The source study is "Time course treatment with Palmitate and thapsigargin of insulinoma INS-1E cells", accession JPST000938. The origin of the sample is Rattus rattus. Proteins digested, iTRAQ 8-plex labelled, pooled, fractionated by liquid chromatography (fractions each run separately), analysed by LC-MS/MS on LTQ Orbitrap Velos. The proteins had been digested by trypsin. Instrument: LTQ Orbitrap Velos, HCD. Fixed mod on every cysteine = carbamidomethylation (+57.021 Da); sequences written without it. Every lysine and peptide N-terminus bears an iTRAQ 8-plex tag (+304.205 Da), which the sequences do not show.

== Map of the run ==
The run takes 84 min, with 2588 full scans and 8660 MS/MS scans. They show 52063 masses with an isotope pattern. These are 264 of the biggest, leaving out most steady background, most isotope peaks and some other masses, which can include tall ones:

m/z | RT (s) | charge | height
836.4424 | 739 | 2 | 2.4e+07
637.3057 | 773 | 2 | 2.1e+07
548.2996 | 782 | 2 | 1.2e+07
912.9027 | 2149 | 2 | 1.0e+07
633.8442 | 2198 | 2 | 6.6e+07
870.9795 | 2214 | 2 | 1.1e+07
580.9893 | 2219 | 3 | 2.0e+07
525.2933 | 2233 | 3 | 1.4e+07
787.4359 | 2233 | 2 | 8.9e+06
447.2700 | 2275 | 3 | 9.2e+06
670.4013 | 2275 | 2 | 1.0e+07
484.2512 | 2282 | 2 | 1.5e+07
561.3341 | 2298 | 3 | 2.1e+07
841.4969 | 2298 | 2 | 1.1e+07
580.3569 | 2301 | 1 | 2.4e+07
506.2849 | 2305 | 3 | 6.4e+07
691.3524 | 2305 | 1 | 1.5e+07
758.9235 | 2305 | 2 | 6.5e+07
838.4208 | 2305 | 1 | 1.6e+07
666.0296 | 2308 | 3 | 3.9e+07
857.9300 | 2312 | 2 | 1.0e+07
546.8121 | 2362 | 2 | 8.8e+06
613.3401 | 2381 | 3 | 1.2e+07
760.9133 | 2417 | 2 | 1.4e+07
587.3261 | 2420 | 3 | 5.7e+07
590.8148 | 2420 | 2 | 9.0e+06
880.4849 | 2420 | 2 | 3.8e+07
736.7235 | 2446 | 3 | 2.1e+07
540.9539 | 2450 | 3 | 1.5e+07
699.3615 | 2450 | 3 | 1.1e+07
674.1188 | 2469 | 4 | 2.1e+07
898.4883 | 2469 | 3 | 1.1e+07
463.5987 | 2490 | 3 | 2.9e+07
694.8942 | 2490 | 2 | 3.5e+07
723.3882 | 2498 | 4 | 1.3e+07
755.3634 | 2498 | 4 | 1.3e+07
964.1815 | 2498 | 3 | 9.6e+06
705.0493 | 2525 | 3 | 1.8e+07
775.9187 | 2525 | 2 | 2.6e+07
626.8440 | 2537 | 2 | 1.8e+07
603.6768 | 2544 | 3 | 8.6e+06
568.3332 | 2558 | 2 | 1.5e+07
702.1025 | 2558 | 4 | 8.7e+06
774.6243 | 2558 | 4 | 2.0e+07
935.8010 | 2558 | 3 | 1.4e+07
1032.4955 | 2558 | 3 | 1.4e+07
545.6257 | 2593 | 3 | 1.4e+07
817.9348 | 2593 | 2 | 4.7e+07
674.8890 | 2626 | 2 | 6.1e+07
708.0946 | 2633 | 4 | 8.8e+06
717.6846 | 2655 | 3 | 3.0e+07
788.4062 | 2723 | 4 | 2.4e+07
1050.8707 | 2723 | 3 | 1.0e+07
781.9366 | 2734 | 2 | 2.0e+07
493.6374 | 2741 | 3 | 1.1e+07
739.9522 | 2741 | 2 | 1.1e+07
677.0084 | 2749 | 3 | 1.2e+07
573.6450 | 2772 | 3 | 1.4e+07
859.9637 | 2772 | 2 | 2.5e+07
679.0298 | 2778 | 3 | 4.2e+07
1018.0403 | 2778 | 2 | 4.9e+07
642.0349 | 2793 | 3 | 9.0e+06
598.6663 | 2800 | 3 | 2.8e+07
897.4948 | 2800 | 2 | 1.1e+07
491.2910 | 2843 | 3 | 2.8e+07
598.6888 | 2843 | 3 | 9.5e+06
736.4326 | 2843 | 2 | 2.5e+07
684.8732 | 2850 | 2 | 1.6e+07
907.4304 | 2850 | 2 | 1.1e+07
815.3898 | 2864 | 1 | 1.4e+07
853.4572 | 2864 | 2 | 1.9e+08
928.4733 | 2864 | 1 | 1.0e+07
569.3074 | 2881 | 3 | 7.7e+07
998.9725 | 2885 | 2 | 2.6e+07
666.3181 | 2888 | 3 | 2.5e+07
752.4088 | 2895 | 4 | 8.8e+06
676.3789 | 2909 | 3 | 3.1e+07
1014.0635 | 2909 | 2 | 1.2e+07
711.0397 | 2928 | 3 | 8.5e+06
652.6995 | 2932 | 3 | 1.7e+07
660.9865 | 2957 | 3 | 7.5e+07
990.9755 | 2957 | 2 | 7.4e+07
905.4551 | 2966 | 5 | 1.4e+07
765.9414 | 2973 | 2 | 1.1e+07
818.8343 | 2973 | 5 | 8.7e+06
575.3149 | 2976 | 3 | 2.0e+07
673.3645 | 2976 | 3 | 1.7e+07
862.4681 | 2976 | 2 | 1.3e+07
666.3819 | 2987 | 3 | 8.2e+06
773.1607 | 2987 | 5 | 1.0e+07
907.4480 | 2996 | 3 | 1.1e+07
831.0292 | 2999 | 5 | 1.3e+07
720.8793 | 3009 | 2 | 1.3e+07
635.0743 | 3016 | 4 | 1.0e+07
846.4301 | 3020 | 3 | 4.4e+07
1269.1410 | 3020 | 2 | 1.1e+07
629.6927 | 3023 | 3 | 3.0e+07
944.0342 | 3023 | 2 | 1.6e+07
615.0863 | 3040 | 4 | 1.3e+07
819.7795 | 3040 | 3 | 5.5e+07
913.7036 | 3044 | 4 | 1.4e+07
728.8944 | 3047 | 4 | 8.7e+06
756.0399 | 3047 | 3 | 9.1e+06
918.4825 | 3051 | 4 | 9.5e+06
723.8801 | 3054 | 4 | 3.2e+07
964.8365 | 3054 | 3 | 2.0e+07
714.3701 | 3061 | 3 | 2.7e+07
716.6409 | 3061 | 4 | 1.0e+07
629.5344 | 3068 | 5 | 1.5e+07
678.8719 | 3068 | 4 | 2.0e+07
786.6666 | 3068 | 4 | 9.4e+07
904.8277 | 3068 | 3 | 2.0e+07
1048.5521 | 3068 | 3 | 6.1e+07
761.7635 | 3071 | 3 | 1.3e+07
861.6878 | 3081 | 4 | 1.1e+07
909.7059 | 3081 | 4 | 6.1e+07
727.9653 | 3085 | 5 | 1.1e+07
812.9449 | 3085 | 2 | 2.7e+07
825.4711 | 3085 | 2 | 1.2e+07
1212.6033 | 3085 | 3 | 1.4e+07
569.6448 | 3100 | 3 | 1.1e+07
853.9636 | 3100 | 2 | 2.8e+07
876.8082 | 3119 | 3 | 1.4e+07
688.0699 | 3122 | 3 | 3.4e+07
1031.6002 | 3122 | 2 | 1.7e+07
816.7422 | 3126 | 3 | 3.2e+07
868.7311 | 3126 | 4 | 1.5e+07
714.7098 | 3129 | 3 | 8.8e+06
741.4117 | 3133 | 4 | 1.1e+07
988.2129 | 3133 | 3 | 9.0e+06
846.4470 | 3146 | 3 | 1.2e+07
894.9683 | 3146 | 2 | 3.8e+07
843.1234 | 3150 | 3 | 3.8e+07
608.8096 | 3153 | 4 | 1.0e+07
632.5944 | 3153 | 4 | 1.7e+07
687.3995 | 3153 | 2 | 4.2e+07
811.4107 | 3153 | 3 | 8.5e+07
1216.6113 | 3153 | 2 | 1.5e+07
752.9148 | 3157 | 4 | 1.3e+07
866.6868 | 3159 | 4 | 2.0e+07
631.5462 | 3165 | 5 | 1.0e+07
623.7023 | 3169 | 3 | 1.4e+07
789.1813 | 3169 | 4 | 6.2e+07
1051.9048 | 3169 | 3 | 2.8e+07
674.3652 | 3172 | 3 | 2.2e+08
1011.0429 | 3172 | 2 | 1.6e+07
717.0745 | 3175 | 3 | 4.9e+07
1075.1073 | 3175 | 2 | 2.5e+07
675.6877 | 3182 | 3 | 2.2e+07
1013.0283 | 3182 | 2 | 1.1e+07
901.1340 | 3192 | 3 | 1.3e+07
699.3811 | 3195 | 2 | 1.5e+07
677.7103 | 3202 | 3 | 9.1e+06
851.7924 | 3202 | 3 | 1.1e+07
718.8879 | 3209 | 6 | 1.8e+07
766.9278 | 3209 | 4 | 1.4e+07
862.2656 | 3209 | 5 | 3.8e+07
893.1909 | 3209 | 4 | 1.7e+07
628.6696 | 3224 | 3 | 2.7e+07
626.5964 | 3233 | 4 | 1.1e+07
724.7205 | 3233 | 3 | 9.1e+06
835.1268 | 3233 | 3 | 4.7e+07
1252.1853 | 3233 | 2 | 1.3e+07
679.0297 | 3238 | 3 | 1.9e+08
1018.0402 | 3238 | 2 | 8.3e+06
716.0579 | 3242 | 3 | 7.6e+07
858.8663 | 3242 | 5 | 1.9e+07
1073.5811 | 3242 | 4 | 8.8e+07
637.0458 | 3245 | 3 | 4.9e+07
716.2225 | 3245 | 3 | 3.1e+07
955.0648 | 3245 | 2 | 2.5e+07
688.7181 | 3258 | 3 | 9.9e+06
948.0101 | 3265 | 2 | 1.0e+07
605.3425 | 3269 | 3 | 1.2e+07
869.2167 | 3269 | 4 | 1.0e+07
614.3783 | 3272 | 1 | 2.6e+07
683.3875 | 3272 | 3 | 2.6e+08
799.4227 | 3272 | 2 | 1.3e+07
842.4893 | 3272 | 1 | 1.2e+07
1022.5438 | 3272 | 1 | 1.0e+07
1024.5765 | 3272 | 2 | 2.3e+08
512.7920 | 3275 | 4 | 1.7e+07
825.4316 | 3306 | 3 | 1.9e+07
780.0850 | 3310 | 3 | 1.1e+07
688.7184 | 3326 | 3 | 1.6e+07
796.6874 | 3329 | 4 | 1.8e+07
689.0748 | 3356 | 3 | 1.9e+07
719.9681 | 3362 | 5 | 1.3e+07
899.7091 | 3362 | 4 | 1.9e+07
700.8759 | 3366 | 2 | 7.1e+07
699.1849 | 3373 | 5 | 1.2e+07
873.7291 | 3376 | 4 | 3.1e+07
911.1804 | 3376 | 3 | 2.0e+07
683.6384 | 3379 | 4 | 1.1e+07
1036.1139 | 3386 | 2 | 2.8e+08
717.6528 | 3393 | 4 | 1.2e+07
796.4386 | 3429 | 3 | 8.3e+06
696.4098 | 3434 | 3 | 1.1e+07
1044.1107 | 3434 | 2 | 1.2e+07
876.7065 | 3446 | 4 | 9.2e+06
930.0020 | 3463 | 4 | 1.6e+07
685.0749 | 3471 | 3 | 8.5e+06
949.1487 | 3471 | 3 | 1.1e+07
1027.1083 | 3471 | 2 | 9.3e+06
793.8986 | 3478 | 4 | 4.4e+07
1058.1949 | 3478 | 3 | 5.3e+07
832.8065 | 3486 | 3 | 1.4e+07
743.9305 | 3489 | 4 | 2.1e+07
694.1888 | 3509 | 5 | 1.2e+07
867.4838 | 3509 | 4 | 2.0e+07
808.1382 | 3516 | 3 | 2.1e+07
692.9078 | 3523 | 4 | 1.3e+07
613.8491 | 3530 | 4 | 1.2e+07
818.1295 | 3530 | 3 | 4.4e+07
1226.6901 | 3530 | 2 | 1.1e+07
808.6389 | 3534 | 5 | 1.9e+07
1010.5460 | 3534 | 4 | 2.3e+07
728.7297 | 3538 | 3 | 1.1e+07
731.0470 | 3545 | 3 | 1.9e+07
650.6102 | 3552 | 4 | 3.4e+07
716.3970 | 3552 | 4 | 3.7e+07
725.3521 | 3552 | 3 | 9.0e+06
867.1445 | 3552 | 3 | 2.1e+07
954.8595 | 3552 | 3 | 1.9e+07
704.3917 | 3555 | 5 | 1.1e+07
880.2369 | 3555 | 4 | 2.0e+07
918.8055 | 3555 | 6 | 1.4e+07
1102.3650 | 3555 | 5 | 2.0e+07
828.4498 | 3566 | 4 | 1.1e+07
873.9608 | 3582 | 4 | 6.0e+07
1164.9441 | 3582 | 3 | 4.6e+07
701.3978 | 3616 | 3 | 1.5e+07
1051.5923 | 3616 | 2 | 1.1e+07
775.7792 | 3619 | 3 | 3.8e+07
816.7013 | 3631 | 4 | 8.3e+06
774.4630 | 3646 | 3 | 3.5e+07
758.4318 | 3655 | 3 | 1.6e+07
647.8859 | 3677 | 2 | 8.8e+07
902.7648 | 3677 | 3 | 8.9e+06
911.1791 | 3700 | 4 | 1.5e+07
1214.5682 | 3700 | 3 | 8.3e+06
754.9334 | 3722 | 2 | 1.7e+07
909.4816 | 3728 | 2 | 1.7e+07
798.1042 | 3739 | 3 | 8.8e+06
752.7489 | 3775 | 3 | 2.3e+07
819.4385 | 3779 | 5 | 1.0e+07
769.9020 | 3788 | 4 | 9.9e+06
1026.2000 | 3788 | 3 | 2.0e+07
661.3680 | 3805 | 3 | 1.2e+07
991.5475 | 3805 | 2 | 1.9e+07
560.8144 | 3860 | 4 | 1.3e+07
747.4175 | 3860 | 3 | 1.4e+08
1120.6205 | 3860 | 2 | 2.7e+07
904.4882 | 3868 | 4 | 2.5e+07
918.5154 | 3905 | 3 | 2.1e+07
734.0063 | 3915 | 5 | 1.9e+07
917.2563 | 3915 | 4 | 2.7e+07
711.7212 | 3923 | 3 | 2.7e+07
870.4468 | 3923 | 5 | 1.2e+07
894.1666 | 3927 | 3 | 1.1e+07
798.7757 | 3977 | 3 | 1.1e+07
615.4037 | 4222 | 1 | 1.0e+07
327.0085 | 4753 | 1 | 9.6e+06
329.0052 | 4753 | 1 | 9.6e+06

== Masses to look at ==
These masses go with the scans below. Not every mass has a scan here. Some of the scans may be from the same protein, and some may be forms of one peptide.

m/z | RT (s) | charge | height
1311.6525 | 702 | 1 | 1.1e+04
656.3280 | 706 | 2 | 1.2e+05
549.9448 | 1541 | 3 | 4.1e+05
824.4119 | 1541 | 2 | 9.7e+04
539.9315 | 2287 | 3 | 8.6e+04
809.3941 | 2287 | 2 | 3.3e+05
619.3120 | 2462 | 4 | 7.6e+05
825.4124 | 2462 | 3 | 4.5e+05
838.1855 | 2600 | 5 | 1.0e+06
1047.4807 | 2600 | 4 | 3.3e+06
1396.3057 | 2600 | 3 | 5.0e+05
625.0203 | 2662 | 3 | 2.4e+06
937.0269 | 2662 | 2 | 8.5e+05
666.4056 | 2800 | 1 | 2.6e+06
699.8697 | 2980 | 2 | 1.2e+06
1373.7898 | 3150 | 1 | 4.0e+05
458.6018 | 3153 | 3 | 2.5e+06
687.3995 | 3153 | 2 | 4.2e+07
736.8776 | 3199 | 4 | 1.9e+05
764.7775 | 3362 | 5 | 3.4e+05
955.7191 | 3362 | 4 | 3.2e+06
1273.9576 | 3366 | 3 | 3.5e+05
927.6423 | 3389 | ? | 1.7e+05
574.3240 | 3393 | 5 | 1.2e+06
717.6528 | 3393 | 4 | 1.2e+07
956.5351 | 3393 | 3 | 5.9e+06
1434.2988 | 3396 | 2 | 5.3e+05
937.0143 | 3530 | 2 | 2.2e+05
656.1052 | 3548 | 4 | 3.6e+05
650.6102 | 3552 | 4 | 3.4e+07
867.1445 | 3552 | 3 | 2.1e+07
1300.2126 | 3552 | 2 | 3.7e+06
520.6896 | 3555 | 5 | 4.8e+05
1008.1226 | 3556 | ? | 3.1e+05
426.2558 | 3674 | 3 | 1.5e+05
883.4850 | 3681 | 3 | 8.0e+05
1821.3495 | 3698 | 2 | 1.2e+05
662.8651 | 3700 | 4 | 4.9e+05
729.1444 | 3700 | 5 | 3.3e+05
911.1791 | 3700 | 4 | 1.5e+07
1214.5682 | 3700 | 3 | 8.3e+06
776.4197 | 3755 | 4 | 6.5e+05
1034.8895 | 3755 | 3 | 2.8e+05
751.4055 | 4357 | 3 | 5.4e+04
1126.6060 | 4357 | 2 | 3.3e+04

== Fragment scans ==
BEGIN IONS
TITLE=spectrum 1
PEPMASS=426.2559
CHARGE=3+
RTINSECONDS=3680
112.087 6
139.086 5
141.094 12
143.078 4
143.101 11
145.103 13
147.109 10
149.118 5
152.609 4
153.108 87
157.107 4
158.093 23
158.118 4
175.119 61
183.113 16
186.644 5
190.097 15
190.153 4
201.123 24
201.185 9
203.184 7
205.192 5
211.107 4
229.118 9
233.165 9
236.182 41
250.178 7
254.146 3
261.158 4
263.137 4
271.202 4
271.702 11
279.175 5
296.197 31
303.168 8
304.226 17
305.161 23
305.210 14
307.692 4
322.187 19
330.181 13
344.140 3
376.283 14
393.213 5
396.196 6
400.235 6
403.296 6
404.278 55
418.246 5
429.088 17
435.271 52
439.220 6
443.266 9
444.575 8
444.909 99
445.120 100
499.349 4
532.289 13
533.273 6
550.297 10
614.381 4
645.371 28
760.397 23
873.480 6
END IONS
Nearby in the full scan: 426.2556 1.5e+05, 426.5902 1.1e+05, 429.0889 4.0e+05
ID: unidentified

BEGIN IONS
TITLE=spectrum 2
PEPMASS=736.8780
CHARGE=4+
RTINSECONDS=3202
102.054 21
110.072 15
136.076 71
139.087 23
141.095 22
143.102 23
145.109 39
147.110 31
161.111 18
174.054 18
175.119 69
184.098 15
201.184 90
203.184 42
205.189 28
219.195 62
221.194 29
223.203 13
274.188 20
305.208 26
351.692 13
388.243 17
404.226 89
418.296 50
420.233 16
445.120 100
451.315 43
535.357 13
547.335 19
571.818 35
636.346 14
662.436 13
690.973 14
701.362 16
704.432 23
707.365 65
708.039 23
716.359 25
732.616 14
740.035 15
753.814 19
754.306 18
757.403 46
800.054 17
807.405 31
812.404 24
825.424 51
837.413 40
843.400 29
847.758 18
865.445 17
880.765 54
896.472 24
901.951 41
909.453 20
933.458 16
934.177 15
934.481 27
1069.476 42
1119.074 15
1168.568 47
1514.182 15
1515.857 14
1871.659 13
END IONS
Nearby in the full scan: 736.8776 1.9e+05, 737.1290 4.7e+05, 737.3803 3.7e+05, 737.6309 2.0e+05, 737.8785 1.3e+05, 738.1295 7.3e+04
ID: LEYDAYRTDLEELSLGPRDAGTR, probable, 90%
Peaks accounted for: 102.054 = E immonium, 136.076 = Y immonium, 175.119 = y1+, 305.208 = whole tag, 404.226 = y4+, 418.296 = b1+, 547.335 = b2+, 571.818 = y11++, 636.346 = y12++, 707.365 = y19+++, 716.359 = b9++, 732.616 = precursor-NH3++++, 757.403 = y14++, 800.054 = y21+++, 807.405 = b4-H2O+, 812.404 = y8-NH3+, 825.424 = b4+, 837.413 = b11++, 847.758 = b19+++, 865.445 = y16++, 896.472 = b5+, 901.951 = b12++, 934.481 = y17-H2O++

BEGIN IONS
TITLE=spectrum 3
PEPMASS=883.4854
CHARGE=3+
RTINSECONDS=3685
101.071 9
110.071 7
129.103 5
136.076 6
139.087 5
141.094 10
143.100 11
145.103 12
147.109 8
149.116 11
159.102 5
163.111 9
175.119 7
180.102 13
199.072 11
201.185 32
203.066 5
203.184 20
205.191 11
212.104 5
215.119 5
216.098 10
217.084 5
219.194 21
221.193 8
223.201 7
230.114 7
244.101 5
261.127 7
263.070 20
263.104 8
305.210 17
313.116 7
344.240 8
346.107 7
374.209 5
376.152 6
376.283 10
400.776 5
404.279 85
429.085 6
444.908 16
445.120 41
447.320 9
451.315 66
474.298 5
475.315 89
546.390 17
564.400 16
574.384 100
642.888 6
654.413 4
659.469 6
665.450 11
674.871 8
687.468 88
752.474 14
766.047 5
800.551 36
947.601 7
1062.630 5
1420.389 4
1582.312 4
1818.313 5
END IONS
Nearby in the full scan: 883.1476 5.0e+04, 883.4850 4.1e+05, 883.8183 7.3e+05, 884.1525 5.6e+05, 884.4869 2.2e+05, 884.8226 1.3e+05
ID: VAVLLM(ox)DTQGAFDSQSTIK, confident, 99%
Peaks accounted for: 101.071 = Q immonium, 199.072 = int(DT-H2O), 203.066 = int(DS), 212.104 = int(TQ-H2O), 216.098 = int(SQ), 217.084 = int(DT), 230.114 = int(TQ), 261.127 = int(LM(ox)), 263.070 = int(M(ox)D), 263.104 = int(FD), 305.210 = whole tag, 374.209 = int(LLM(ox)), 376.152 = int(LM(ox)D), 376.283 = a1+, 404.279 = b1+, 447.320 = a2+, 451.315 = y1+, 475.315 = b2+, 546.390 = a3+, 564.400 = y2+, 574.384 = b3+, 659.469 = a4+, 665.450 = y3+, 687.468 = b4+, 752.474 = y4+, 800.551 = b5+, 947.601 = b6+

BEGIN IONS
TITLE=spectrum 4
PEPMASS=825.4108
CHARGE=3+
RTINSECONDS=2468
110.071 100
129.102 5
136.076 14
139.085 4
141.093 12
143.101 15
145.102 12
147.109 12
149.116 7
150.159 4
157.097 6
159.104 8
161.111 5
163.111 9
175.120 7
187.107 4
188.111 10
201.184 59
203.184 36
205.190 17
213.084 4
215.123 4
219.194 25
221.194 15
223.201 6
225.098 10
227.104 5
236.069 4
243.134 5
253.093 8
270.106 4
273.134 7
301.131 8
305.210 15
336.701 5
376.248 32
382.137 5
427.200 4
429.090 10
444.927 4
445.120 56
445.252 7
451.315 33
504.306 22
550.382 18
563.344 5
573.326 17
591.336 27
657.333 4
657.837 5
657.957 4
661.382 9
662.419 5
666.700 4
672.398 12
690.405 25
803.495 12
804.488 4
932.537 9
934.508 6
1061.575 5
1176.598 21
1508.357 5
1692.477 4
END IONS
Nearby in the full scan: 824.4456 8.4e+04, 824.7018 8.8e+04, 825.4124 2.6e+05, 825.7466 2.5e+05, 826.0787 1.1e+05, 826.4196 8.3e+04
ID: AQSVLEEDHYGM(ox)EDVK, confident, 99%
Peaks accounted for: 110.071 = H immonium, 136.076 = Y immonium, 187.107 = int(SV), 225.098 = int(DH-CO), 243.134 = int(LE), 253.093 = int(DH), 273.134 = int(HY-CO), 301.131 = int(HY), 305.210 = whole tag, 376.248 = b1+, 382.137 = int(EDH), 451.315 = y1+, 504.306 = b2+, 550.382 = y2+, 563.344 = a3+, 573.326 = b3-H2O+, 591.336 = b3+, 657.333 = b9++, 657.837 = b9++ isotope, 662.419 = a4+, 672.398 = b4-H2O+, 690.405 = b4+, 803.495 = b5+, 804.488 = b5+ isotope, 932.537 = b6+, 934.508 = y6-CH4SO+, 1061.575 = b7+, 1176.598 = b8+

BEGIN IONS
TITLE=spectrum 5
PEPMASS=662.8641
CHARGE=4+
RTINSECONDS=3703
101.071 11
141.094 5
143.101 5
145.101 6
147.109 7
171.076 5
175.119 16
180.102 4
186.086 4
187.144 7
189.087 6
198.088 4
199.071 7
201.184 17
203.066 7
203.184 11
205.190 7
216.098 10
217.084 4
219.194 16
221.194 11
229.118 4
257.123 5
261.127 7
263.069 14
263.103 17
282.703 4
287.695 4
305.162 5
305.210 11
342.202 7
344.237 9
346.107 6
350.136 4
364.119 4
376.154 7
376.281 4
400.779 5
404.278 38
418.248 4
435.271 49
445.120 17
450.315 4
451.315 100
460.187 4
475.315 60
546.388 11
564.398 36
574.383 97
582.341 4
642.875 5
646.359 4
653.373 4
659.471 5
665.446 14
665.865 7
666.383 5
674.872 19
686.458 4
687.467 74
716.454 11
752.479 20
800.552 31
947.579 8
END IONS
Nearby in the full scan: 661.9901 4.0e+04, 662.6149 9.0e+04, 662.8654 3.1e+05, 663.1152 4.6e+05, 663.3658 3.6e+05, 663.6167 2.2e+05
The same neutral mass as scan 3, at another charge and at about the same time. The peaks in common include that scan's b3+, b4+, b5+, b6+, y1+, y2+, y3+ and y4+.
ID: VAVLLM(ox)DTQGAFDSQSTIK, confident, 99%
Peaks accounted for: 101.071 = Q immonium, 171.076 = int(ST-H2O), 186.086 = int(QG), 189.087 = int(ST), 198.088 = int(SQ-H2O), 199.071 = int(DT-H2O), 203.066 = int(DS), 216.098 = int(SQ), 217.084 = int(DT), 257.123 = int(QGA), 261.127 = int(LM(ox)), 263.069 = int(M(ox)D), 263.103 = int(FD), 282.703 = y2++, 305.210 = whole tag, 346.107 = int(M(ox)DT-H2O), 350.136 = int(FDS), 364.119 = int(M(ox)DT), 376.154 = int(LM(ox)D), 376.281 = a1+, 404.278 = b1+, 451.315 = y1+, 475.315 = b2+, 546.388 = a3+, 564.398 = y2+, 574.383 = b3+, 659.471 = a4+, 665.446 = y3+, 687.467 = b4+, 752.479 = y4+, 800.552 = b5+, 947.579 = b6+

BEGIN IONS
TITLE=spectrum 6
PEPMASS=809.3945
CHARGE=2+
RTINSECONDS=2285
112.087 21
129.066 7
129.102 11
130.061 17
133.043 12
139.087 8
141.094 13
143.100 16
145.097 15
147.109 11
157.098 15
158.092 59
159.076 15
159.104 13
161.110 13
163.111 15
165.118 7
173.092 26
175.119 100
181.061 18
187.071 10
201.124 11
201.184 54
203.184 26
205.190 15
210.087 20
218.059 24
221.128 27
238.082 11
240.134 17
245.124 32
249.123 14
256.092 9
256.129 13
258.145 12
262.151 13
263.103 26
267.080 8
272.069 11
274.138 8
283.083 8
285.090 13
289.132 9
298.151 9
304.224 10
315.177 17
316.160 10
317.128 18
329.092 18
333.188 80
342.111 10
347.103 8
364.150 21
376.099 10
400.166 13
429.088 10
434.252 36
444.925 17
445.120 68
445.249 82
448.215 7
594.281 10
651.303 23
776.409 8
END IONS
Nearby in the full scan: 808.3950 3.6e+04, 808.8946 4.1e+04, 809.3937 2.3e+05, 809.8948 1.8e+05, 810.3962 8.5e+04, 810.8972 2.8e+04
ID: ECGVTATFDASR, confident, 99%
Peaks accounted for: 112.087 = R-NH3 immonium, 133.043 = C(cam) immonium, 158.092 = y1-NH3+, 175.119 = y1+, 240.134 = int(GVT-H2O), 245.124 = y2-NH3+, 256.129 = int(TAT-H2O), 258.145 = int(GVT), 262.151 = y2+, 274.138 = int(TAT), 315.177 = y3-H2O+, 316.160 = y3-NH3+, 317.128 = int(CGV), 333.188 = y3+, 364.150 = int(TFD), 434.252 = b1+, 448.215 = y4+, 594.281 = b2+, 651.303 = b3+

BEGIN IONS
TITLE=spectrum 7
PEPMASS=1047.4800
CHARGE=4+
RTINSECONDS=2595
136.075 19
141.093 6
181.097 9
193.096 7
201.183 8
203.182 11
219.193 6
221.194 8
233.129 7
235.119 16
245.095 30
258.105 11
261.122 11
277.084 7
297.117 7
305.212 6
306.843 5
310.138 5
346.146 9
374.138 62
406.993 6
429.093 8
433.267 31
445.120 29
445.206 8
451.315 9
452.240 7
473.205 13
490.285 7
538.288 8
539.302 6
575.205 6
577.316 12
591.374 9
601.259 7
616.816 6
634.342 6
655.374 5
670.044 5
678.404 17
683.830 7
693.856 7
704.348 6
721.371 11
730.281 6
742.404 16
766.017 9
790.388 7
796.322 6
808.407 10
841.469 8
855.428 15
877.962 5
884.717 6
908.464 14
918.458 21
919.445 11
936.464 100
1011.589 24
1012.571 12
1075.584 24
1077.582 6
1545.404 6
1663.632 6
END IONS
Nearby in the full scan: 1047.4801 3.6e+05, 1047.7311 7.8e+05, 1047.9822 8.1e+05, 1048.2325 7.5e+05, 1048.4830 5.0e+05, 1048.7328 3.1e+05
ID: QGSGSSQPM(ox)EVQEGYGFGTDDPYSSAEPHVSGM(ox)K, probable, 90%
Peaks accounted for: 136.075 = Y immonium, 233.129 = int(PY-CO), 235.119 = int(PH), 245.095 = int(PM(ox)), 258.105 = int(QE), 261.122 = int(PY), 277.084 = int(M(ox)E), 305.212 = whole tag, 374.138 = int(PM(ox)E), 433.267 = b1+, 451.315 = y1+, 473.205 = int(PM(ox)EV), 490.285 = b2+, 538.288 = y7++, 577.316 = b3+, 591.374 = y3-CH4SO+, 601.259 = int(PM(ox)EVQ), 634.342 = b4+, 655.374 = y3+, 678.404 = y4-CH4SO+, 704.348 = b5-NH3+, 721.371 = b5+, 742.404 = y4+, 790.388 = b6-H2O+, 808.407 = b6+, 841.469 = y5+, 855.428 = y13++, 908.464 = a7+, 918.458 = b7-H2O+, 919.445 = b7-NH3+, 936.464 = b7+, 1011.589 = y7-CH4SO+, 1075.584 = y7+

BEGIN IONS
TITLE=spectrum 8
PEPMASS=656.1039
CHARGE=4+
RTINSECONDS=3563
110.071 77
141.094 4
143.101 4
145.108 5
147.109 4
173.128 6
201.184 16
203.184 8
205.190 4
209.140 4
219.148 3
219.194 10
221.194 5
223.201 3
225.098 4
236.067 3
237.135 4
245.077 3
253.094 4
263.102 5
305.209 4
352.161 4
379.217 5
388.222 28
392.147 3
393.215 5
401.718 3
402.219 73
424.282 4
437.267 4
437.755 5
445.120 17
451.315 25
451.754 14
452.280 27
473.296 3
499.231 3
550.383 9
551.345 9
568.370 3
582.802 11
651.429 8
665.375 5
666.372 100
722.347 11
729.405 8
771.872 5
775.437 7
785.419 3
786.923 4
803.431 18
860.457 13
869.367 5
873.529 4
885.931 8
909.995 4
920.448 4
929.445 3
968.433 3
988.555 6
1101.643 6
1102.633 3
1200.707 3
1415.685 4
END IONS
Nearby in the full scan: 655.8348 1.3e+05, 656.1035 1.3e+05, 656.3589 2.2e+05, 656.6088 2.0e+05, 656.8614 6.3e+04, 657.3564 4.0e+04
ID: FVDHVFDEQVIDSLTVK plus a sodium ion in place of a proton (+21.982 Da), site not determined, probable, 90%
Peaks accounted for: 110.071 = H immonium, 209.140 = int(HV-CO), 225.098 = int(DH-CO), 237.135 = int(HV), 245.077 = int(DE), 253.094 = int(DH), 263.102 = int(FD), 305.209 = whole tag, 352.161 = int(VDH), 392.147 = int(FDE), 393.215 = b4-H2O++, 402.219 = b4++, 424.282 = a1+, 451.315 = y1+, 451.754 = b5++, 452.280 = b1+, 499.231 = int(DHVF), 550.383 = y2+, 551.345 = b2+, 582.802 = b7++, 651.429 = y3+, 666.372 = b3+, 729.405 = y10++, 775.437 = a4+, 785.419 = b4-H2O+, 786.923 = y11++, 803.431 = b4+, 860.457 = y12++, 885.931 = b12++, 909.995 = y13++, 920.448 = b13-H2O++, 929.445 = b13++, 988.555 = y6+, 1101.643 = y7+, 1102.633 = y7+ isotope, 1200.707 = y8+

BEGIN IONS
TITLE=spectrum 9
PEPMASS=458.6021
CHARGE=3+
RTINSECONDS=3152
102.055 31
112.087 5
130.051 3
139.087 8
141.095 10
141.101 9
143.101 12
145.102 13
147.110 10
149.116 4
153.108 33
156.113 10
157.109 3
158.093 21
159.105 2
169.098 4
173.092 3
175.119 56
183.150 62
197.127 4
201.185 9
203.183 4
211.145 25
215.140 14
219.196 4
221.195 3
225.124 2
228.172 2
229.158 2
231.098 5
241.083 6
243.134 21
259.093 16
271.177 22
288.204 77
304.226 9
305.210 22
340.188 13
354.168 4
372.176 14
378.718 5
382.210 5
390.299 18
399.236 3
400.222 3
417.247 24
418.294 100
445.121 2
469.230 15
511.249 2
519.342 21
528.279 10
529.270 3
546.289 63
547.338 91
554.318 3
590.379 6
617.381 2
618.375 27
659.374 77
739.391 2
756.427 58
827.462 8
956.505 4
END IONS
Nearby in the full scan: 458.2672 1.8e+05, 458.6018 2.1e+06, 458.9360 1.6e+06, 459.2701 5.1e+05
ID: LEAPLEELR, confident, 99%
Peaks accounted for: 102.055 = E immonium, 112.087 = R-NH3 immonium, 141.101 = int(AP-CO), 157.109 = y1-H2O+, 158.093 = y1-NH3+, 169.098 = int(AP), 175.119 = y1+, 183.150 = int(PL-CO), 211.145 = int(PL), 215.140 = int(LE-CO), 225.124 = int(LE-H2O), 231.098 = int(EE-CO), 241.083 = int(EE-H2O), 243.134 = int(LE), 259.093 = int(EE), 271.177 = y2-NH3+, 288.204 = y2+, 305.210 = whole tag, 340.188 = int(PLE), 354.168 = int(LEE-H2O), 372.176 = int(LEE), 378.718 = y6++, 390.299 = a1+, 399.236 = y3-H2O+, 400.222 = y3-NH3+, 417.247 = y3+, 418.294 = b1+, 469.230 = int(PLEE), 519.342 = a2+, 528.279 = y4-H2O+, 546.289 = y4+, 547.338 = b2+, 590.379 = a3+, 618.375 = b3+, 659.374 = y5+, 739.391 = y6-NH3+, 756.427 = y6+, 827.462 = y7+, 956.505 = y8+

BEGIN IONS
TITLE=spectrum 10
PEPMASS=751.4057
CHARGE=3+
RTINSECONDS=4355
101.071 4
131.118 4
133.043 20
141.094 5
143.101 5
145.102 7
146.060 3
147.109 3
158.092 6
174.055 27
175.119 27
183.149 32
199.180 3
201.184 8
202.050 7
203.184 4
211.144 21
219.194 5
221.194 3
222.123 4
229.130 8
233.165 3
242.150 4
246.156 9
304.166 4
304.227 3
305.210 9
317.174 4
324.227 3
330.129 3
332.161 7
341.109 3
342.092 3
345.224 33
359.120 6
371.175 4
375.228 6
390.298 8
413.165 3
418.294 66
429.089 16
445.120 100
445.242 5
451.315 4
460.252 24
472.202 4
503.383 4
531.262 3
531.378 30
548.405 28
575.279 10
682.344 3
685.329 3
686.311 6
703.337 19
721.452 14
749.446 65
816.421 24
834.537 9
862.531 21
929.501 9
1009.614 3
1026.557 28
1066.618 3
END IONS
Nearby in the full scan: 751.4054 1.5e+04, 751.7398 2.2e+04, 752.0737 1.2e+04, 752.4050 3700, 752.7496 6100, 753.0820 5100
ID: LLW(diox)LFGCPLLQDDVAR, probable, 90%
Peaks accounted for: 101.071 = Q immonium, 133.043 = C(cam) immonium, 158.092 = y1-NH3+, 175.119 = y1+, 183.149 = int(PL-CO), 211.144 = int(PL), 229.130 = y2-NH3+, 242.150 = int(LQ), 246.156 = y2+, 304.166 = int(LW(diox)-CO), 305.210 = whole tag, 324.227 = int(PLL), 330.129 = int(DDV), 332.161 = int(LW(diox)), 345.224 = y3+, 359.120 = int(QDD), 371.175 = int(CPL), 390.298 = a1+, 418.294 = b1+, 445.242 = int(LW(diox)L), 460.252 = y4+, 472.202 = int(LQDD), 503.383 = a2+, 531.378 = b2+, 575.279 = y5+, 682.344 = int(PLLQDD), 685.329 = y6-H2O+, 686.311 = y6-NH3+, 703.337 = y6+, 721.452 = a3+, 749.446 = b3+, 816.421 = y7+, 834.537 = a4+, 862.531 = b4+, 929.501 = y8+, 1026.557 = y9+, 1066.618 = b6+

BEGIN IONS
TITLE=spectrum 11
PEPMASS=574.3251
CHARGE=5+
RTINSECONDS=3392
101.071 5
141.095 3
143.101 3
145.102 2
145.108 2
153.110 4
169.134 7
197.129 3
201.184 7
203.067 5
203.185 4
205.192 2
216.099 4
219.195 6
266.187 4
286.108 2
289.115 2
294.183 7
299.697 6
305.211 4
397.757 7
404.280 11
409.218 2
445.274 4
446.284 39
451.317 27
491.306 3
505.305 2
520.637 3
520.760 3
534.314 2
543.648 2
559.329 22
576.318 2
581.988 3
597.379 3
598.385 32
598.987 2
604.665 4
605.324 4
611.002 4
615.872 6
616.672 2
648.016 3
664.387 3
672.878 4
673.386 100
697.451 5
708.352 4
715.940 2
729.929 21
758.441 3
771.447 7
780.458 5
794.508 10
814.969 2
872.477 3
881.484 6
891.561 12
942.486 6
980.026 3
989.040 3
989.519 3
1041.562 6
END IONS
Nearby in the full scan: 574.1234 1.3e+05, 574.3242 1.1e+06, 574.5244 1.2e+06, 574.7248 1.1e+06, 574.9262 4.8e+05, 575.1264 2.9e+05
ID: VSLERLDLDLTSDSQPPVFK, confident, 99%
Peaks accounted for: 101.071 = Q immonium, 169.134 = int(PV-CO), 197.129 = int(PV), 203.067 = int(SD), 216.099 = int(SQ), 294.183 = int(PPV), 299.697 = y2++, 305.211 = whole tag, 397.757 = y4++, 404.280 = b1+, 445.274 = b5++, 446.284 = y5++, 451.317 = y1+, 491.306 = b2+, 559.329 = b7++, 598.385 = y2+, 615.872 = b8++, 664.387 = b9-H2O++, 673.386 = b9++, 697.451 = y3+, 729.929 = b10++, 771.447 = b11-H2O++, 780.458 = b11++, 794.508 = y4+, 814.969 = b12-H2O++, 872.477 = b13-H2O++, 881.484 = b13++, 891.561 = y5+, 980.026 = b15-H2O++

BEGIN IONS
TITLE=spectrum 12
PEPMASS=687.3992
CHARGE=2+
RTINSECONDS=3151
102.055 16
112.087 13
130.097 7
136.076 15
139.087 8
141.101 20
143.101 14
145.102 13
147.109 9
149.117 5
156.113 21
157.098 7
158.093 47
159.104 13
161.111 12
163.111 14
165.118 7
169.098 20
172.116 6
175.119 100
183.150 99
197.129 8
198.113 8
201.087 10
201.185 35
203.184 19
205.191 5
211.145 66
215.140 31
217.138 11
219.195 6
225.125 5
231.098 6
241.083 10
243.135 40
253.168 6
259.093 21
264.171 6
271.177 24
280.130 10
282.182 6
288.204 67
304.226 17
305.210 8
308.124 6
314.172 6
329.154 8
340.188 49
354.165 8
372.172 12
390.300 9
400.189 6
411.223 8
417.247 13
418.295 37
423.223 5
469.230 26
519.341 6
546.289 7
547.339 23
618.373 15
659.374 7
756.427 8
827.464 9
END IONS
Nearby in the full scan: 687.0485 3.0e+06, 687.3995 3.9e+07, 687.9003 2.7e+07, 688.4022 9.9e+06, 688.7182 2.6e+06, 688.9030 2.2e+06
Same neutral mass as scan 9, at another charge and at about the same time. Recurring here: scan 9's b3+, y1+, y2+, y3+, y4+, y5+, y6+ and y7+.
ID: LEAPLEELR, confident, 99%
Peaks accounted for: 102.055 = E immonium, 112.087 = R-NH3 immonium, 158.093 = y1-NH3+, 175.119 = y1+, 271.177 = y2-NH3+, 282.182 = int(APL), 288.204 = y2+, 305.210 = whole tag, 340.188 = int(PLE), 354.165 = int(LEE-H2O), 372.172 = int(LEE), 390.300 = a1+, 411.223 = int(EAPL), 417.247 = y3+, 418.295 = b1+, 469.230 = int(PLEE), 519.341 = a2+, 546.289 = y4+, 547.339 = b2+, 618.373 = b3+, 659.374 = y5+, 756.427 = y6+, 827.464 = y7+

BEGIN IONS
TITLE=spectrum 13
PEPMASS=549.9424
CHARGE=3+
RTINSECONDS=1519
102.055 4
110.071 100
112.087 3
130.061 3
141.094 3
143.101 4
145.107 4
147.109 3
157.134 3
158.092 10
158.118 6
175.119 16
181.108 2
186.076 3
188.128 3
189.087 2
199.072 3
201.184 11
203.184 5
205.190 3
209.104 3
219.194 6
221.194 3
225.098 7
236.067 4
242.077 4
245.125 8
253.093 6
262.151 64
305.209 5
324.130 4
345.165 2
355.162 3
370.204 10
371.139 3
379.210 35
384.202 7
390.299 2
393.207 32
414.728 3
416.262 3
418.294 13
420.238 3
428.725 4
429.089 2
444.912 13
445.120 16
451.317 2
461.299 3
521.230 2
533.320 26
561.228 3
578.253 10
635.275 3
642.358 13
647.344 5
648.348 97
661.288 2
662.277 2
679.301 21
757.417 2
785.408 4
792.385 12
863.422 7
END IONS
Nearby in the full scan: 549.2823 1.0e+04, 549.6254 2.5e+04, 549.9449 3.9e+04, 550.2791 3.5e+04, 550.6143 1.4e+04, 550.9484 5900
ID: LDDHAITGGSDSR, confident, 99%
Peaks accounted for: 110.071 = H immonium, 112.087 = R-NH3 immonium, 158.092 = y1-NH3+, 175.119 = y1+, 181.108 = int(HA-CO), 209.104 = int(HA), 225.098 = int(DH-CO), 245.125 = y2-NH3+, 253.093 = int(DH), 262.151 = y2+, 305.209 = whole tag, 324.130 = int(DHA), 384.202 = b4-H2O++, 390.299 = a1+, 393.207 = b4++, 418.294 = b1+, 428.725 = b5++, 521.230 = y5+, 533.320 = b2+, 561.228 = y6-NH3+, 578.253 = y6+, 648.348 = b3+, 661.288 = y7-H2O+, 662.277 = y7-NH3+, 679.301 = y7+, 757.417 = a4+, 785.408 = b4+, 792.385 = y8+, 863.422 = y9+

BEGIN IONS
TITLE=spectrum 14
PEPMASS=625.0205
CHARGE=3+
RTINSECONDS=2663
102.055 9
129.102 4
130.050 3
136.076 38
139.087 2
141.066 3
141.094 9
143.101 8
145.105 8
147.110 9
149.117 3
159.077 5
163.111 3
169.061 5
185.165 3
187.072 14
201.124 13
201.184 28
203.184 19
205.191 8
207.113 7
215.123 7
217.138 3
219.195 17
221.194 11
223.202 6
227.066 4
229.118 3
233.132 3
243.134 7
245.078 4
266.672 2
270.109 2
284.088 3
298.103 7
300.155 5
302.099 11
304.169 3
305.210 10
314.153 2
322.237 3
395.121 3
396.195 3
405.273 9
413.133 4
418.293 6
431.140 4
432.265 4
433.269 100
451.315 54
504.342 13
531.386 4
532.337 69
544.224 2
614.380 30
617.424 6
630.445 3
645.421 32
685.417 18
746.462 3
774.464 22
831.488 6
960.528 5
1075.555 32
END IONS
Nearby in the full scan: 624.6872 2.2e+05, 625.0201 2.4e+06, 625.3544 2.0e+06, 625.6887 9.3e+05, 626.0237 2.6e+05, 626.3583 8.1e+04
ID: QVLEGEDIAYK, confident, 99%
Peaks accounted for: 102.055 = E immonium, 136.076 = Y immonium, 159.077 = int(EG-CO), 169.061 = int(EG-H2O), 187.072 = int(EG), 201.124 = int(DI-CO), 227.066 = int(ED-H2O), 229.118 = int(DI), 243.134 = int(LE), 245.078 = int(ED), 284.088 = int(GED-H2O), 300.155 = int(LEG), 302.099 = int(GED), 305.210 = whole tag, 405.273 = a1+, 431.140 = int(EGED), 433.269 = b1+, 451.315 = y1+, 504.342 = a2+, 532.337 = b2+, 614.380 = y2+, 617.424 = a3+, 645.421 = b3+, 685.417 = y3+, 746.462 = a4+, 774.464 = b4+, 831.488 = b5+, 960.528 = b6+, 1075.555 = b7+

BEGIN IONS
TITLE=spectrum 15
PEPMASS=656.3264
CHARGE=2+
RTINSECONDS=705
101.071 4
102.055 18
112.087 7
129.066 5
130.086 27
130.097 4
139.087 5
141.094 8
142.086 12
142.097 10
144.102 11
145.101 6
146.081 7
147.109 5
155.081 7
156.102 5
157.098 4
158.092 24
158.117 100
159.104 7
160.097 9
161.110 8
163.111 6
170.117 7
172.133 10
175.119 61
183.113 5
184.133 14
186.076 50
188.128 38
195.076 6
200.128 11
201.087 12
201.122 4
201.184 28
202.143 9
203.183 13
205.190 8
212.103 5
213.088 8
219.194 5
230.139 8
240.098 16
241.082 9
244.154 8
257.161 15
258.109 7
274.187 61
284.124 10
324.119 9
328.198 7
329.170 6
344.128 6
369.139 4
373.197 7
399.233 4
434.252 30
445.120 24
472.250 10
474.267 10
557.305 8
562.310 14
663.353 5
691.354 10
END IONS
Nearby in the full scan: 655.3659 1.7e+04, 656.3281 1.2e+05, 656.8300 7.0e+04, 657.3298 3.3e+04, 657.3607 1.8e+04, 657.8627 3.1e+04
ID: EQEM(ox)AEVR, confident, 99%
Peaks accounted for: 101.071 = Q immonium, 102.055 = E immonium, 112.087 = R-NH3 immonium, 158.092 = y1-NH3+, 175.119 = y1+, 257.161 = y2-NH3+, 274.187 = y2+, 434.252 = b1+, 474.267 = y4+, 557.305 = y5-CH4SO+, 562.310 = b2+, 663.353 = a3+, 691.354 = b3+

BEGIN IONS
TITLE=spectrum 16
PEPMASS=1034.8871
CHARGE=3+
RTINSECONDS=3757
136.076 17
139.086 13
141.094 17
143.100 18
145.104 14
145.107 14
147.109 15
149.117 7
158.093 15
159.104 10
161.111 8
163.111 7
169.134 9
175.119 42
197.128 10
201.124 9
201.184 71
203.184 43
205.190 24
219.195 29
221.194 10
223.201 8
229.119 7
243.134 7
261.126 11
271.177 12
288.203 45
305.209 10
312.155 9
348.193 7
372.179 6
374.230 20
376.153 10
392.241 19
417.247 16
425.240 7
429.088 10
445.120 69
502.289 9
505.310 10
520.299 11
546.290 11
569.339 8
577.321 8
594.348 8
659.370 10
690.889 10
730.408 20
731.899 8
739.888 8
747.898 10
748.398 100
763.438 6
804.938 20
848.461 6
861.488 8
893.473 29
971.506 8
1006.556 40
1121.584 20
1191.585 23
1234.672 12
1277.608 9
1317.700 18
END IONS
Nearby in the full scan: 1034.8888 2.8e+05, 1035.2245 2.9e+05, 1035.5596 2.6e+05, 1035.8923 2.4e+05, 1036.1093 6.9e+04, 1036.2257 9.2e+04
ID: SQGKGAGGEDLIM(ox)LDIYAIEELR, confident, 99%
Peaks accounted for: 136.076 = Y immonium, 158.093 = y1-NH3+, 175.119 = y1+, 201.124 = int(DL-CO), 229.119 = int(DL), 243.134 = int(IE), 261.126 = int(IM(ox)), 271.177 = y2-NH3+, 288.203 = y2+, 305.209 = whole tag, 348.193 = int(IYA), 372.179 = int(IEE), 376.153 = int(M(ox)LD), 392.241 = b1+, 417.247 = y3+, 502.289 = b2-H2O+, 505.310 = b4++, 520.299 = b2+, 546.290 = y4+, 569.339 = b6++, 577.321 = b3+, 659.370 = y5+, 690.889 = b9++, 730.408 = y6+, 739.888 = b10-NH3++, 747.898 = y12++, 748.398 = b10++, 804.938 = b11++, 861.488 = b12++, 893.473 = y7+, 1006.556 = y8+, 1121.584 = y9+, 1234.672 = y10+, 1317.700 = y11-CH4SO+

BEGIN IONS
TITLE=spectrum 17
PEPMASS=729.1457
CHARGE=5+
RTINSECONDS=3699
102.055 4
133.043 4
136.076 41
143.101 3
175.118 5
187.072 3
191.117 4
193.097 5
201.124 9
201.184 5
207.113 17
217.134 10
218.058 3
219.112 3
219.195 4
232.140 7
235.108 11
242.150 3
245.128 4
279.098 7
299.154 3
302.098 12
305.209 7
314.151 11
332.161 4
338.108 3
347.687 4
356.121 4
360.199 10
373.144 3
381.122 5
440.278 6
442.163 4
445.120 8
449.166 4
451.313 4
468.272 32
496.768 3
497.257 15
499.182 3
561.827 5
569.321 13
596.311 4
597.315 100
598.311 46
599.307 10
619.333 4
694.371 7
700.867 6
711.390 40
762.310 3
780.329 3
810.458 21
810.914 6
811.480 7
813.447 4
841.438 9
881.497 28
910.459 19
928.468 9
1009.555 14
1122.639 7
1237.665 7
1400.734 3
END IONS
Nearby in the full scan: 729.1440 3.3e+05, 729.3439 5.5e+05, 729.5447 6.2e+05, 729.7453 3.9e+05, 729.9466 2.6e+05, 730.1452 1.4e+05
ID: YEPFSFADDIGSNNCGYYDLQAVLTHQGR, confident, 99%
Peaks accounted for: 102.055 = E immonium, 133.043 = C(cam) immonium, 136.076 = Y immonium, 175.118 = y1+, 187.072 = int(AD), 191.117 = int(FA-CO), 207.113 = int(FS-CO), 217.134 = int(PF-CO), 218.058 = int(CG), 219.112 = int(FA), 232.140 = y2+, 235.108 = int(FS), 242.150 = int(LQ), 245.128 = int(PF), 279.098 = int(YD), 302.098 = int(ADD), 305.209 = whole tag, 314.151 = int(PFS-H2O), 332.161 = int(PFS), 347.687 = y6-NH3++, 360.199 = y3+, 373.144 = int(GSNN), 381.122 = int(CGY), 440.278 = a1+, 442.163 = int(YYD), 449.166 = int(FADD), 468.272 = b1+, 496.768 = y9-NH3++, 497.257 = y4+, 499.182 = int(GYYD), 561.827 = y10++, 569.321 = a2+, 597.315 = b2+, 598.311 = y5+, 599.307 = y5+ isotope, 619.333 = y11++, 694.371 = b3+, 700.867 = y12++, 711.390 = y6+, 810.458 = y7+, 810.914 = y14++, 813.447 = a4+, 841.438 = b4+, 881.497 = y8+, 910.459 = b5-H2O+, 928.468 = b5+, 1009.555 = y9+, 1122.639 = y10+, 1237.665 = y11+, 1400.734 = y12+

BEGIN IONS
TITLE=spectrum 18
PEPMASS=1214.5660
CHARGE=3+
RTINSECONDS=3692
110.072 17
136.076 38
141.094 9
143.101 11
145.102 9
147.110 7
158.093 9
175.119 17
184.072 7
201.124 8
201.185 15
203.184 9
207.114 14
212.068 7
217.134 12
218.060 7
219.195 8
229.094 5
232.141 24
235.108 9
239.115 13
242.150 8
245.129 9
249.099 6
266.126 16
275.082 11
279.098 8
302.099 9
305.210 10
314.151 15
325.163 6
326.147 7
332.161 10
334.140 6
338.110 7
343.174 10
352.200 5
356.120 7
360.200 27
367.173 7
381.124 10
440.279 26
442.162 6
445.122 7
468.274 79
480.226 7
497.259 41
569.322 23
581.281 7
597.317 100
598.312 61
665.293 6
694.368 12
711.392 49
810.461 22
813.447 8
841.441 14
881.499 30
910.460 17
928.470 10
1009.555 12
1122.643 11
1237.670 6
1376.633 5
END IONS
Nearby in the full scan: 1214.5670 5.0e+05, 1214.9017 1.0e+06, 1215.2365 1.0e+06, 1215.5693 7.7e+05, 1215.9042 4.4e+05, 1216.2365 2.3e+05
The same neutral mass as scan 17, in a different charge state and at about the same time. Recurring here: that scan's y4+, y5+, y6+, y7+, y8+, y9+, y10+ and y11+.
ID: YEPFSFADDIGSNNCGYYDLQAVLTHQGR, confident, 99%
Peaks accounted for: 110.072 = H immonium, 136.076 = Y immonium, 158.093 = y1-NH3+, 175.119 = y1+, 207.114 = int(FS-CO), 217.134 = int(PF-CO), 218.060 = int(CG), 229.094 = int(NN), 232.141 = y2+, 235.108 = int(FS), 239.115 = int(TH), 242.150 = int(LQ), 245.129 = int(PF), 266.126 = int(HQ), 275.082 = int(NC), 279.098 = int(YD), 302.099 = int(ADD), 305.210 = whole tag, 314.151 = int(PFS-H2O), 332.161 = int(PFS), 334.140 = int(FAD), 343.174 = y3-NH3+, 352.200 = int(LTH), 360.200 = y3+, 367.173 = int(THQ), 381.124 = int(CGY), 440.279 = a1+, 442.162 = int(YYD), 468.274 = b1+, 497.259 = y4+, 569.322 = a2+, 581.281 = y5-NH3+, 597.317 = b2+, 598.312 = y5+, 665.293 = int(PFSFAD), 694.368 = b3+, 711.392 = y6+, 810.461 = y7+, 813.447 = a4+, 841.441 = b4+, 881.499 = y8+, 910.460 = b5-H2O+, 928.470 = b5+, 1009.555 = y9+, 1122.643 = y10+, 1237.670 = y11+, 1376.633 = b9+

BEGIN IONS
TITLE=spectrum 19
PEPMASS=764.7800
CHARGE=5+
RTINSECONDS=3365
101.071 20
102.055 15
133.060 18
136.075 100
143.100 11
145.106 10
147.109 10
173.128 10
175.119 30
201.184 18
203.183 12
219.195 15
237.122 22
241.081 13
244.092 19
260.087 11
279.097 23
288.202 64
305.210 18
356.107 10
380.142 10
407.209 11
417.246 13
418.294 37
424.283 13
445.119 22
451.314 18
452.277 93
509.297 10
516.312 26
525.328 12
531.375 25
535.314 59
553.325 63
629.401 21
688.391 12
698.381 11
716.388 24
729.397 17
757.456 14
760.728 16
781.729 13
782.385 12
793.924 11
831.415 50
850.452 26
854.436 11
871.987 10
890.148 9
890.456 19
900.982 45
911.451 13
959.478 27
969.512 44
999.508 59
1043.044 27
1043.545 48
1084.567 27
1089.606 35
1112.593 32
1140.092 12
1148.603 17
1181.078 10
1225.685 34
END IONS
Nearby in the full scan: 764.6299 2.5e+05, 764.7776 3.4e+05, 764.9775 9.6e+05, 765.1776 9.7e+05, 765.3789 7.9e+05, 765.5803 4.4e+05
ID: FTYDQEGDSLQM(ox)FHTLERPDQGFQIVELR, confident, 99%
Peaks accounted for: 101.071 = Q immonium, 102.055 = E immonium, 136.075 = Y immonium, 175.119 = y1+, 244.092 = int(DQ), 260.087 = int(GDS), 279.097 = int(YD), 288.202 = y2+, 305.210 = whole tag, 380.142 = int(TYD), 417.246 = y3+, 424.283 = a1+, 452.277 = b1+, 516.312 = y4+, 525.328 = a2+, 535.314 = b2-H2O+, 553.325 = b2+, 629.401 = y5+, 688.391 = a3+, 698.381 = b3-H2O+, 716.388 = b3+, 729.397 = y12++, 757.456 = y6+, 793.924 = y13++, 831.415 = b4+, 850.452 = y14++, 900.982 = y15++, 911.451 = y23+++, 959.478 = b5+, 969.512 = y16++, 1043.044 = y17++, 1043.545 = y17++ isotope, 1089.606 = y9+

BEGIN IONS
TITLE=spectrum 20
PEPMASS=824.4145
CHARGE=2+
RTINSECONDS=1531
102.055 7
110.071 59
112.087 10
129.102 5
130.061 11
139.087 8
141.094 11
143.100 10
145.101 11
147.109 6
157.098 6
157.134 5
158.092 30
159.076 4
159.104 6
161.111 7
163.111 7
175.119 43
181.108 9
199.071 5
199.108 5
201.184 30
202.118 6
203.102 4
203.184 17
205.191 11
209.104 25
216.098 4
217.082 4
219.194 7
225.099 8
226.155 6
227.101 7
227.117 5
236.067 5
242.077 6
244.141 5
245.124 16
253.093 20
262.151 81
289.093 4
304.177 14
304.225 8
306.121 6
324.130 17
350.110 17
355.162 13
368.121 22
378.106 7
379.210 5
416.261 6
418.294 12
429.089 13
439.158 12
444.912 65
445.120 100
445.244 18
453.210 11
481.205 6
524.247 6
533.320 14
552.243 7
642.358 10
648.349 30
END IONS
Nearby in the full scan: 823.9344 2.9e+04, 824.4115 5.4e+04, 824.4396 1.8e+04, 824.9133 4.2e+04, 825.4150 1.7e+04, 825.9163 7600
The same neutral mass as scan 13, in a different charge state and at about the same time. Shared peaks include that scan's b1+, b2+, b3+, y1+ and y2+.
ID: LDDHAITGGSDSR, probable, 90%
Peaks accounted for: 110.071 = H immonium, 112.087 = R-NH3 immonium, 158.092 = y1-NH3+, 175.119 = y1+, 216.098 = int(TGG), 244.141 = y2-H2O+, 245.124 = y2-NH3+, 262.151 = y2+, 324.130 = int(DHA), 368.121 = int(DDH), 418.294 = b1+, 439.158 = int(DDHA), 533.320 = b2+, 648.349 = b3+

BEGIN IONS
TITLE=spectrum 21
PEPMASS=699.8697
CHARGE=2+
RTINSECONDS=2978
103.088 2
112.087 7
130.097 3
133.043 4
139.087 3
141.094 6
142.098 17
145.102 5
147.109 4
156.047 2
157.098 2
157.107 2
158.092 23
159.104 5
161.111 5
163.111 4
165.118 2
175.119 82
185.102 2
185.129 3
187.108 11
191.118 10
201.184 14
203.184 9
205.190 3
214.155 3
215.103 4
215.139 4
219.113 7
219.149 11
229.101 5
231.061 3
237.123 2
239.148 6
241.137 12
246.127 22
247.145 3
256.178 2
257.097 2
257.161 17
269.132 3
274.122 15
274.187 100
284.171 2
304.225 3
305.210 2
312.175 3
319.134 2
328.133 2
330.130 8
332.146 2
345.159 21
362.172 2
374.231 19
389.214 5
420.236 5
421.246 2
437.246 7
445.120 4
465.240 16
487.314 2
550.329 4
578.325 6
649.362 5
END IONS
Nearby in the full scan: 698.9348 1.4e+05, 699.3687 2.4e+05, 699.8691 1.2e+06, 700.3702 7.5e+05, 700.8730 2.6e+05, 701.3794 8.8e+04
ID: CLAFVDDVR, confident, 99%
Peaks accounted for: 112.087 = R-NH3 immonium, 133.043 = C(cam) immonium, 157.107 = y1-H2O+, 158.092 = y1-NH3+, 175.119 = y1+, 185.129 = int(LA), 187.108 = int(VD-CO), 191.118 = int(AF-CO), 215.103 = int(VD), 219.113 = int(AF), 219.149 = int(FV-CO), 231.061 = int(DD), 247.145 = int(FV), 256.178 = y2-H2O+, 257.161 = y2-NH3+, 274.187 = y2+, 305.210 = whole tag, 330.130 = int(VDD), 362.172 = int(FVD), 389.214 = y3+, 437.246 = a1+, 465.240 = b1+, 550.329 = a2+, 578.325 = b2+, 649.362 = b3+

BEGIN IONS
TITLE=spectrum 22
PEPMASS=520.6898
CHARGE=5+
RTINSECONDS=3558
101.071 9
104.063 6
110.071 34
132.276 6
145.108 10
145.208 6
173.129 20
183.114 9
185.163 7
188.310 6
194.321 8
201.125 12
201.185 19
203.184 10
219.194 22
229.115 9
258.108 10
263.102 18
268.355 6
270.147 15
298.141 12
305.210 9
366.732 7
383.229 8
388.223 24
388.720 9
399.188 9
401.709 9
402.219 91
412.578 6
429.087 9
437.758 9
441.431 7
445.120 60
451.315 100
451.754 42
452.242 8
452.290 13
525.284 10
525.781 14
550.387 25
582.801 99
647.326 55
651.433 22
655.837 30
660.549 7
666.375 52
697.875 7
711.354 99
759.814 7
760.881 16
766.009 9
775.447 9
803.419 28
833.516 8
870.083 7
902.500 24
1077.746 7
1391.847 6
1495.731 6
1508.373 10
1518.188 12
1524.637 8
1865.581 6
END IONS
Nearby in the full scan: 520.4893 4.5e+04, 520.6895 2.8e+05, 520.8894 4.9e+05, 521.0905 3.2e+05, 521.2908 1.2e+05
Compared with scan 8, the neutral mass is about 21.97 Da lighter. Shared peaks include scan 8's b3+, b4+, b4++, b5++, b7++, y1+, y2+ and y3+.
ID: FVDHVFDEQVIDSLTVK, confident, 99%
Peaks accounted for: 101.071 = Q immonium, 110.071 = H immonium, 173.129 = int(SL-CO), 183.114 = int(SL-H2O), 201.125 = int(SL), 229.115 = int(ID), 258.108 = int(EQ), 263.102 = int(FD), 305.210 = whole tag, 402.219 = b4++, 451.315 = y1+, 451.754 = b5++, 452.290 = b1+, 525.284 = b6++, 525.781 = b6++ isotope, 550.387 = y2+, 582.801 = b7++, 647.326 = b8++, 651.433 = y3+, 666.375 = b3+, 711.354 = b9++, 760.881 = b10++, 775.447 = a4+, 803.419 = b4+, 902.500 = b5+

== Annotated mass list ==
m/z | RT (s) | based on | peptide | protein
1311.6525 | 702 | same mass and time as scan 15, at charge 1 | EQEM(ox)AEVR | Lmnb2
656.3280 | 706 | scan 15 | EQEM(ox)AEVR | Lmnb2
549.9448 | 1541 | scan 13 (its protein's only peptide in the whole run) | LDDHAITGGSDSR | Tbl3 (rests on one peptide)
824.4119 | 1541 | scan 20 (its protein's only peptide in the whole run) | LDDHAITGGSDSR | Tbl3 (rests on one peptide)
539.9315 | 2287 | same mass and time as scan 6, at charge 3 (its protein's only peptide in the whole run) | ECGVTATFDASR | Numb (rests on one peptide)
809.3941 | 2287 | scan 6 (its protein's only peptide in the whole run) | ECGVTATFDASR | Numb (rests on one peptide)
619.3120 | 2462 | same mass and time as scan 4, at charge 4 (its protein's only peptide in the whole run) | AQSVLEEDHYGM(ox)EDVK | Lonp1 (rests on one peptide)
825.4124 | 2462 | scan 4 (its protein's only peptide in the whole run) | AQSVLEEDHYGM(ox)EDVK | Lonp1 (rests on one peptide)
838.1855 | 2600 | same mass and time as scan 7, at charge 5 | QGSGSSQPM(ox)EVQEGYGFGTDDPYSSAEPHVSGM(ox)K | Trim28
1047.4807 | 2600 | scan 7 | QGSGSSQPM(ox)EVQEGYGFGTDDPYSSAEPHVSGM(ox)K | Trim28
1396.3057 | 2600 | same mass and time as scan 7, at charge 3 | QGSGSSQPM(ox)EVQEGYGFGTDDPYSSAEPHVSGM(ox)K | Trim28
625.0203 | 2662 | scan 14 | QVLEGEDIAYK | Lmnb2
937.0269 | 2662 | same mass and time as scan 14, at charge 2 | QVLEGEDIAYK | Lmnb2
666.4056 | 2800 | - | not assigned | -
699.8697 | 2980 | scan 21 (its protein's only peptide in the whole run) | CLAFVDDVR | Kansl2 (rests on one peptide)
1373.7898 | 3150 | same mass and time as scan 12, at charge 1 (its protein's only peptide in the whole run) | LEAPLEELR | Psmd5 (rests on one peptide)
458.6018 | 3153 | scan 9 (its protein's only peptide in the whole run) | LEAPLEELR | Psmd5 (rests on one peptide)
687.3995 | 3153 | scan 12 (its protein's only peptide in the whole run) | LEAPLEELR | Psmd5 (rests on one peptide)
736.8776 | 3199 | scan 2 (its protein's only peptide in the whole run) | LEYDAYRTDLEELSLGPRDAGTR | Arfip2 (rests on one peptide)
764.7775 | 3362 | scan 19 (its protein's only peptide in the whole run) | FTYDQEGDSLQM(ox)FHTLERPDQGFQIVELR | Sun1 (rests on one peptide)
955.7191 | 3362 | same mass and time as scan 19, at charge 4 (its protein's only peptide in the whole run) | FTYDQEGDSLQM(ox)FHTLERPDQGFQIVELR | Sun1 (rests on one peptide)
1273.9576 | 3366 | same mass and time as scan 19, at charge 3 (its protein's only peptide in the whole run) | FTYDQEGDSLQM(ox)FHTLERPDQGFQIVELR | Sun1 (rests on one peptide)
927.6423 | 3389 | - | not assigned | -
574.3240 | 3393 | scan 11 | VSLERLDLDLTSDSQPPVFK | Trim28
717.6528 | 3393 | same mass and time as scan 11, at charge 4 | VSLERLDLDLTSDSQPPVFK | Trim28
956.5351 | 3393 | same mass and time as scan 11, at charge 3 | VSLERLDLDLTSDSQPPVFK | Trim28
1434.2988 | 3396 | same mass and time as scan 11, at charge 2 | VSLERLDLDLTSDSQPPVFK | Trim28
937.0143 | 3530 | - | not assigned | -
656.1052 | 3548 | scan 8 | FVDHVFDEQVIDSLTVK with a sodium ion in place of a proton (+21.982 Da) (unlocalised) | Rpn1
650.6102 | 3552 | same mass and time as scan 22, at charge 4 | FVDHVFDEQVIDSLTVK | Rpn1
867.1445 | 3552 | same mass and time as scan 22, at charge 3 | FVDHVFDEQVIDSLTVK | Rpn1
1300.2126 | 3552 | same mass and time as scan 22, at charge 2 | FVDHVFDEQVIDSLTVK | Rpn1
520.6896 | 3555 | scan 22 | FVDHVFDEQVIDSLTVK | Rpn1
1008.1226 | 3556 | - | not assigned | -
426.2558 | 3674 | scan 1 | not assigned | -
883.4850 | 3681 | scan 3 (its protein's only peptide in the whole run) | VAVLLM(ox)DTQGAFDSQSTIK | Atl2 (rests on one peptide)
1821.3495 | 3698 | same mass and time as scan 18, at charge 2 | YEPFSFADDIGSNNCGYYDLQAVLTHQGR | Usp14
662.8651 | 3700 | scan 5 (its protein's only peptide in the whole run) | VAVLLM(ox)DTQGAFDSQSTIK | Atl2 (rests on one peptide)
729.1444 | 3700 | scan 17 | YEPFSFADDIGSNNCGYYDLQAVLTHQGR | Usp14
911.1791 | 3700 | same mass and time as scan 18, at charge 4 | YEPFSFADDIGSNNCGYYDLQAVLTHQGR | Usp14
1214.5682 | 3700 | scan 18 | YEPFSFADDIGSNNCGYYDLQAVLTHQGR | Usp14
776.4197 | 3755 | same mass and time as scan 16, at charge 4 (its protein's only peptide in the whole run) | SQGKGAGGEDLIM(ox)LDIYAIEELR | Aars1 (rests on one peptide)
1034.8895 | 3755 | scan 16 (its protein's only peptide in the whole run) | SQGKGAGGEDLIM(ox)LDIYAIEELR | Aars1 (rests on one peptide)
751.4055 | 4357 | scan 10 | LLW(diox)LFGCPLLQDDVAR | Pfas
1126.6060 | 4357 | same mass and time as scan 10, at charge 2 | LLW(diox)LFGCPLLQDDVAR | Pfas

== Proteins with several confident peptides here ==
- Scans 7 and 11: 2 peptides of Transcription intermediary factor 1-beta (Trim28, O08629, Rattus norvegicus). These scans cover residues 437-470 and 489-508 of its 835 residues.
- Scans 14 and 15: 2 peptides of Lamin B2 (Lmnb2, A0A8I5ZMS1, Rattus norvegicus). These scans cover residues 353-360 and 502-512 of its 585 residues.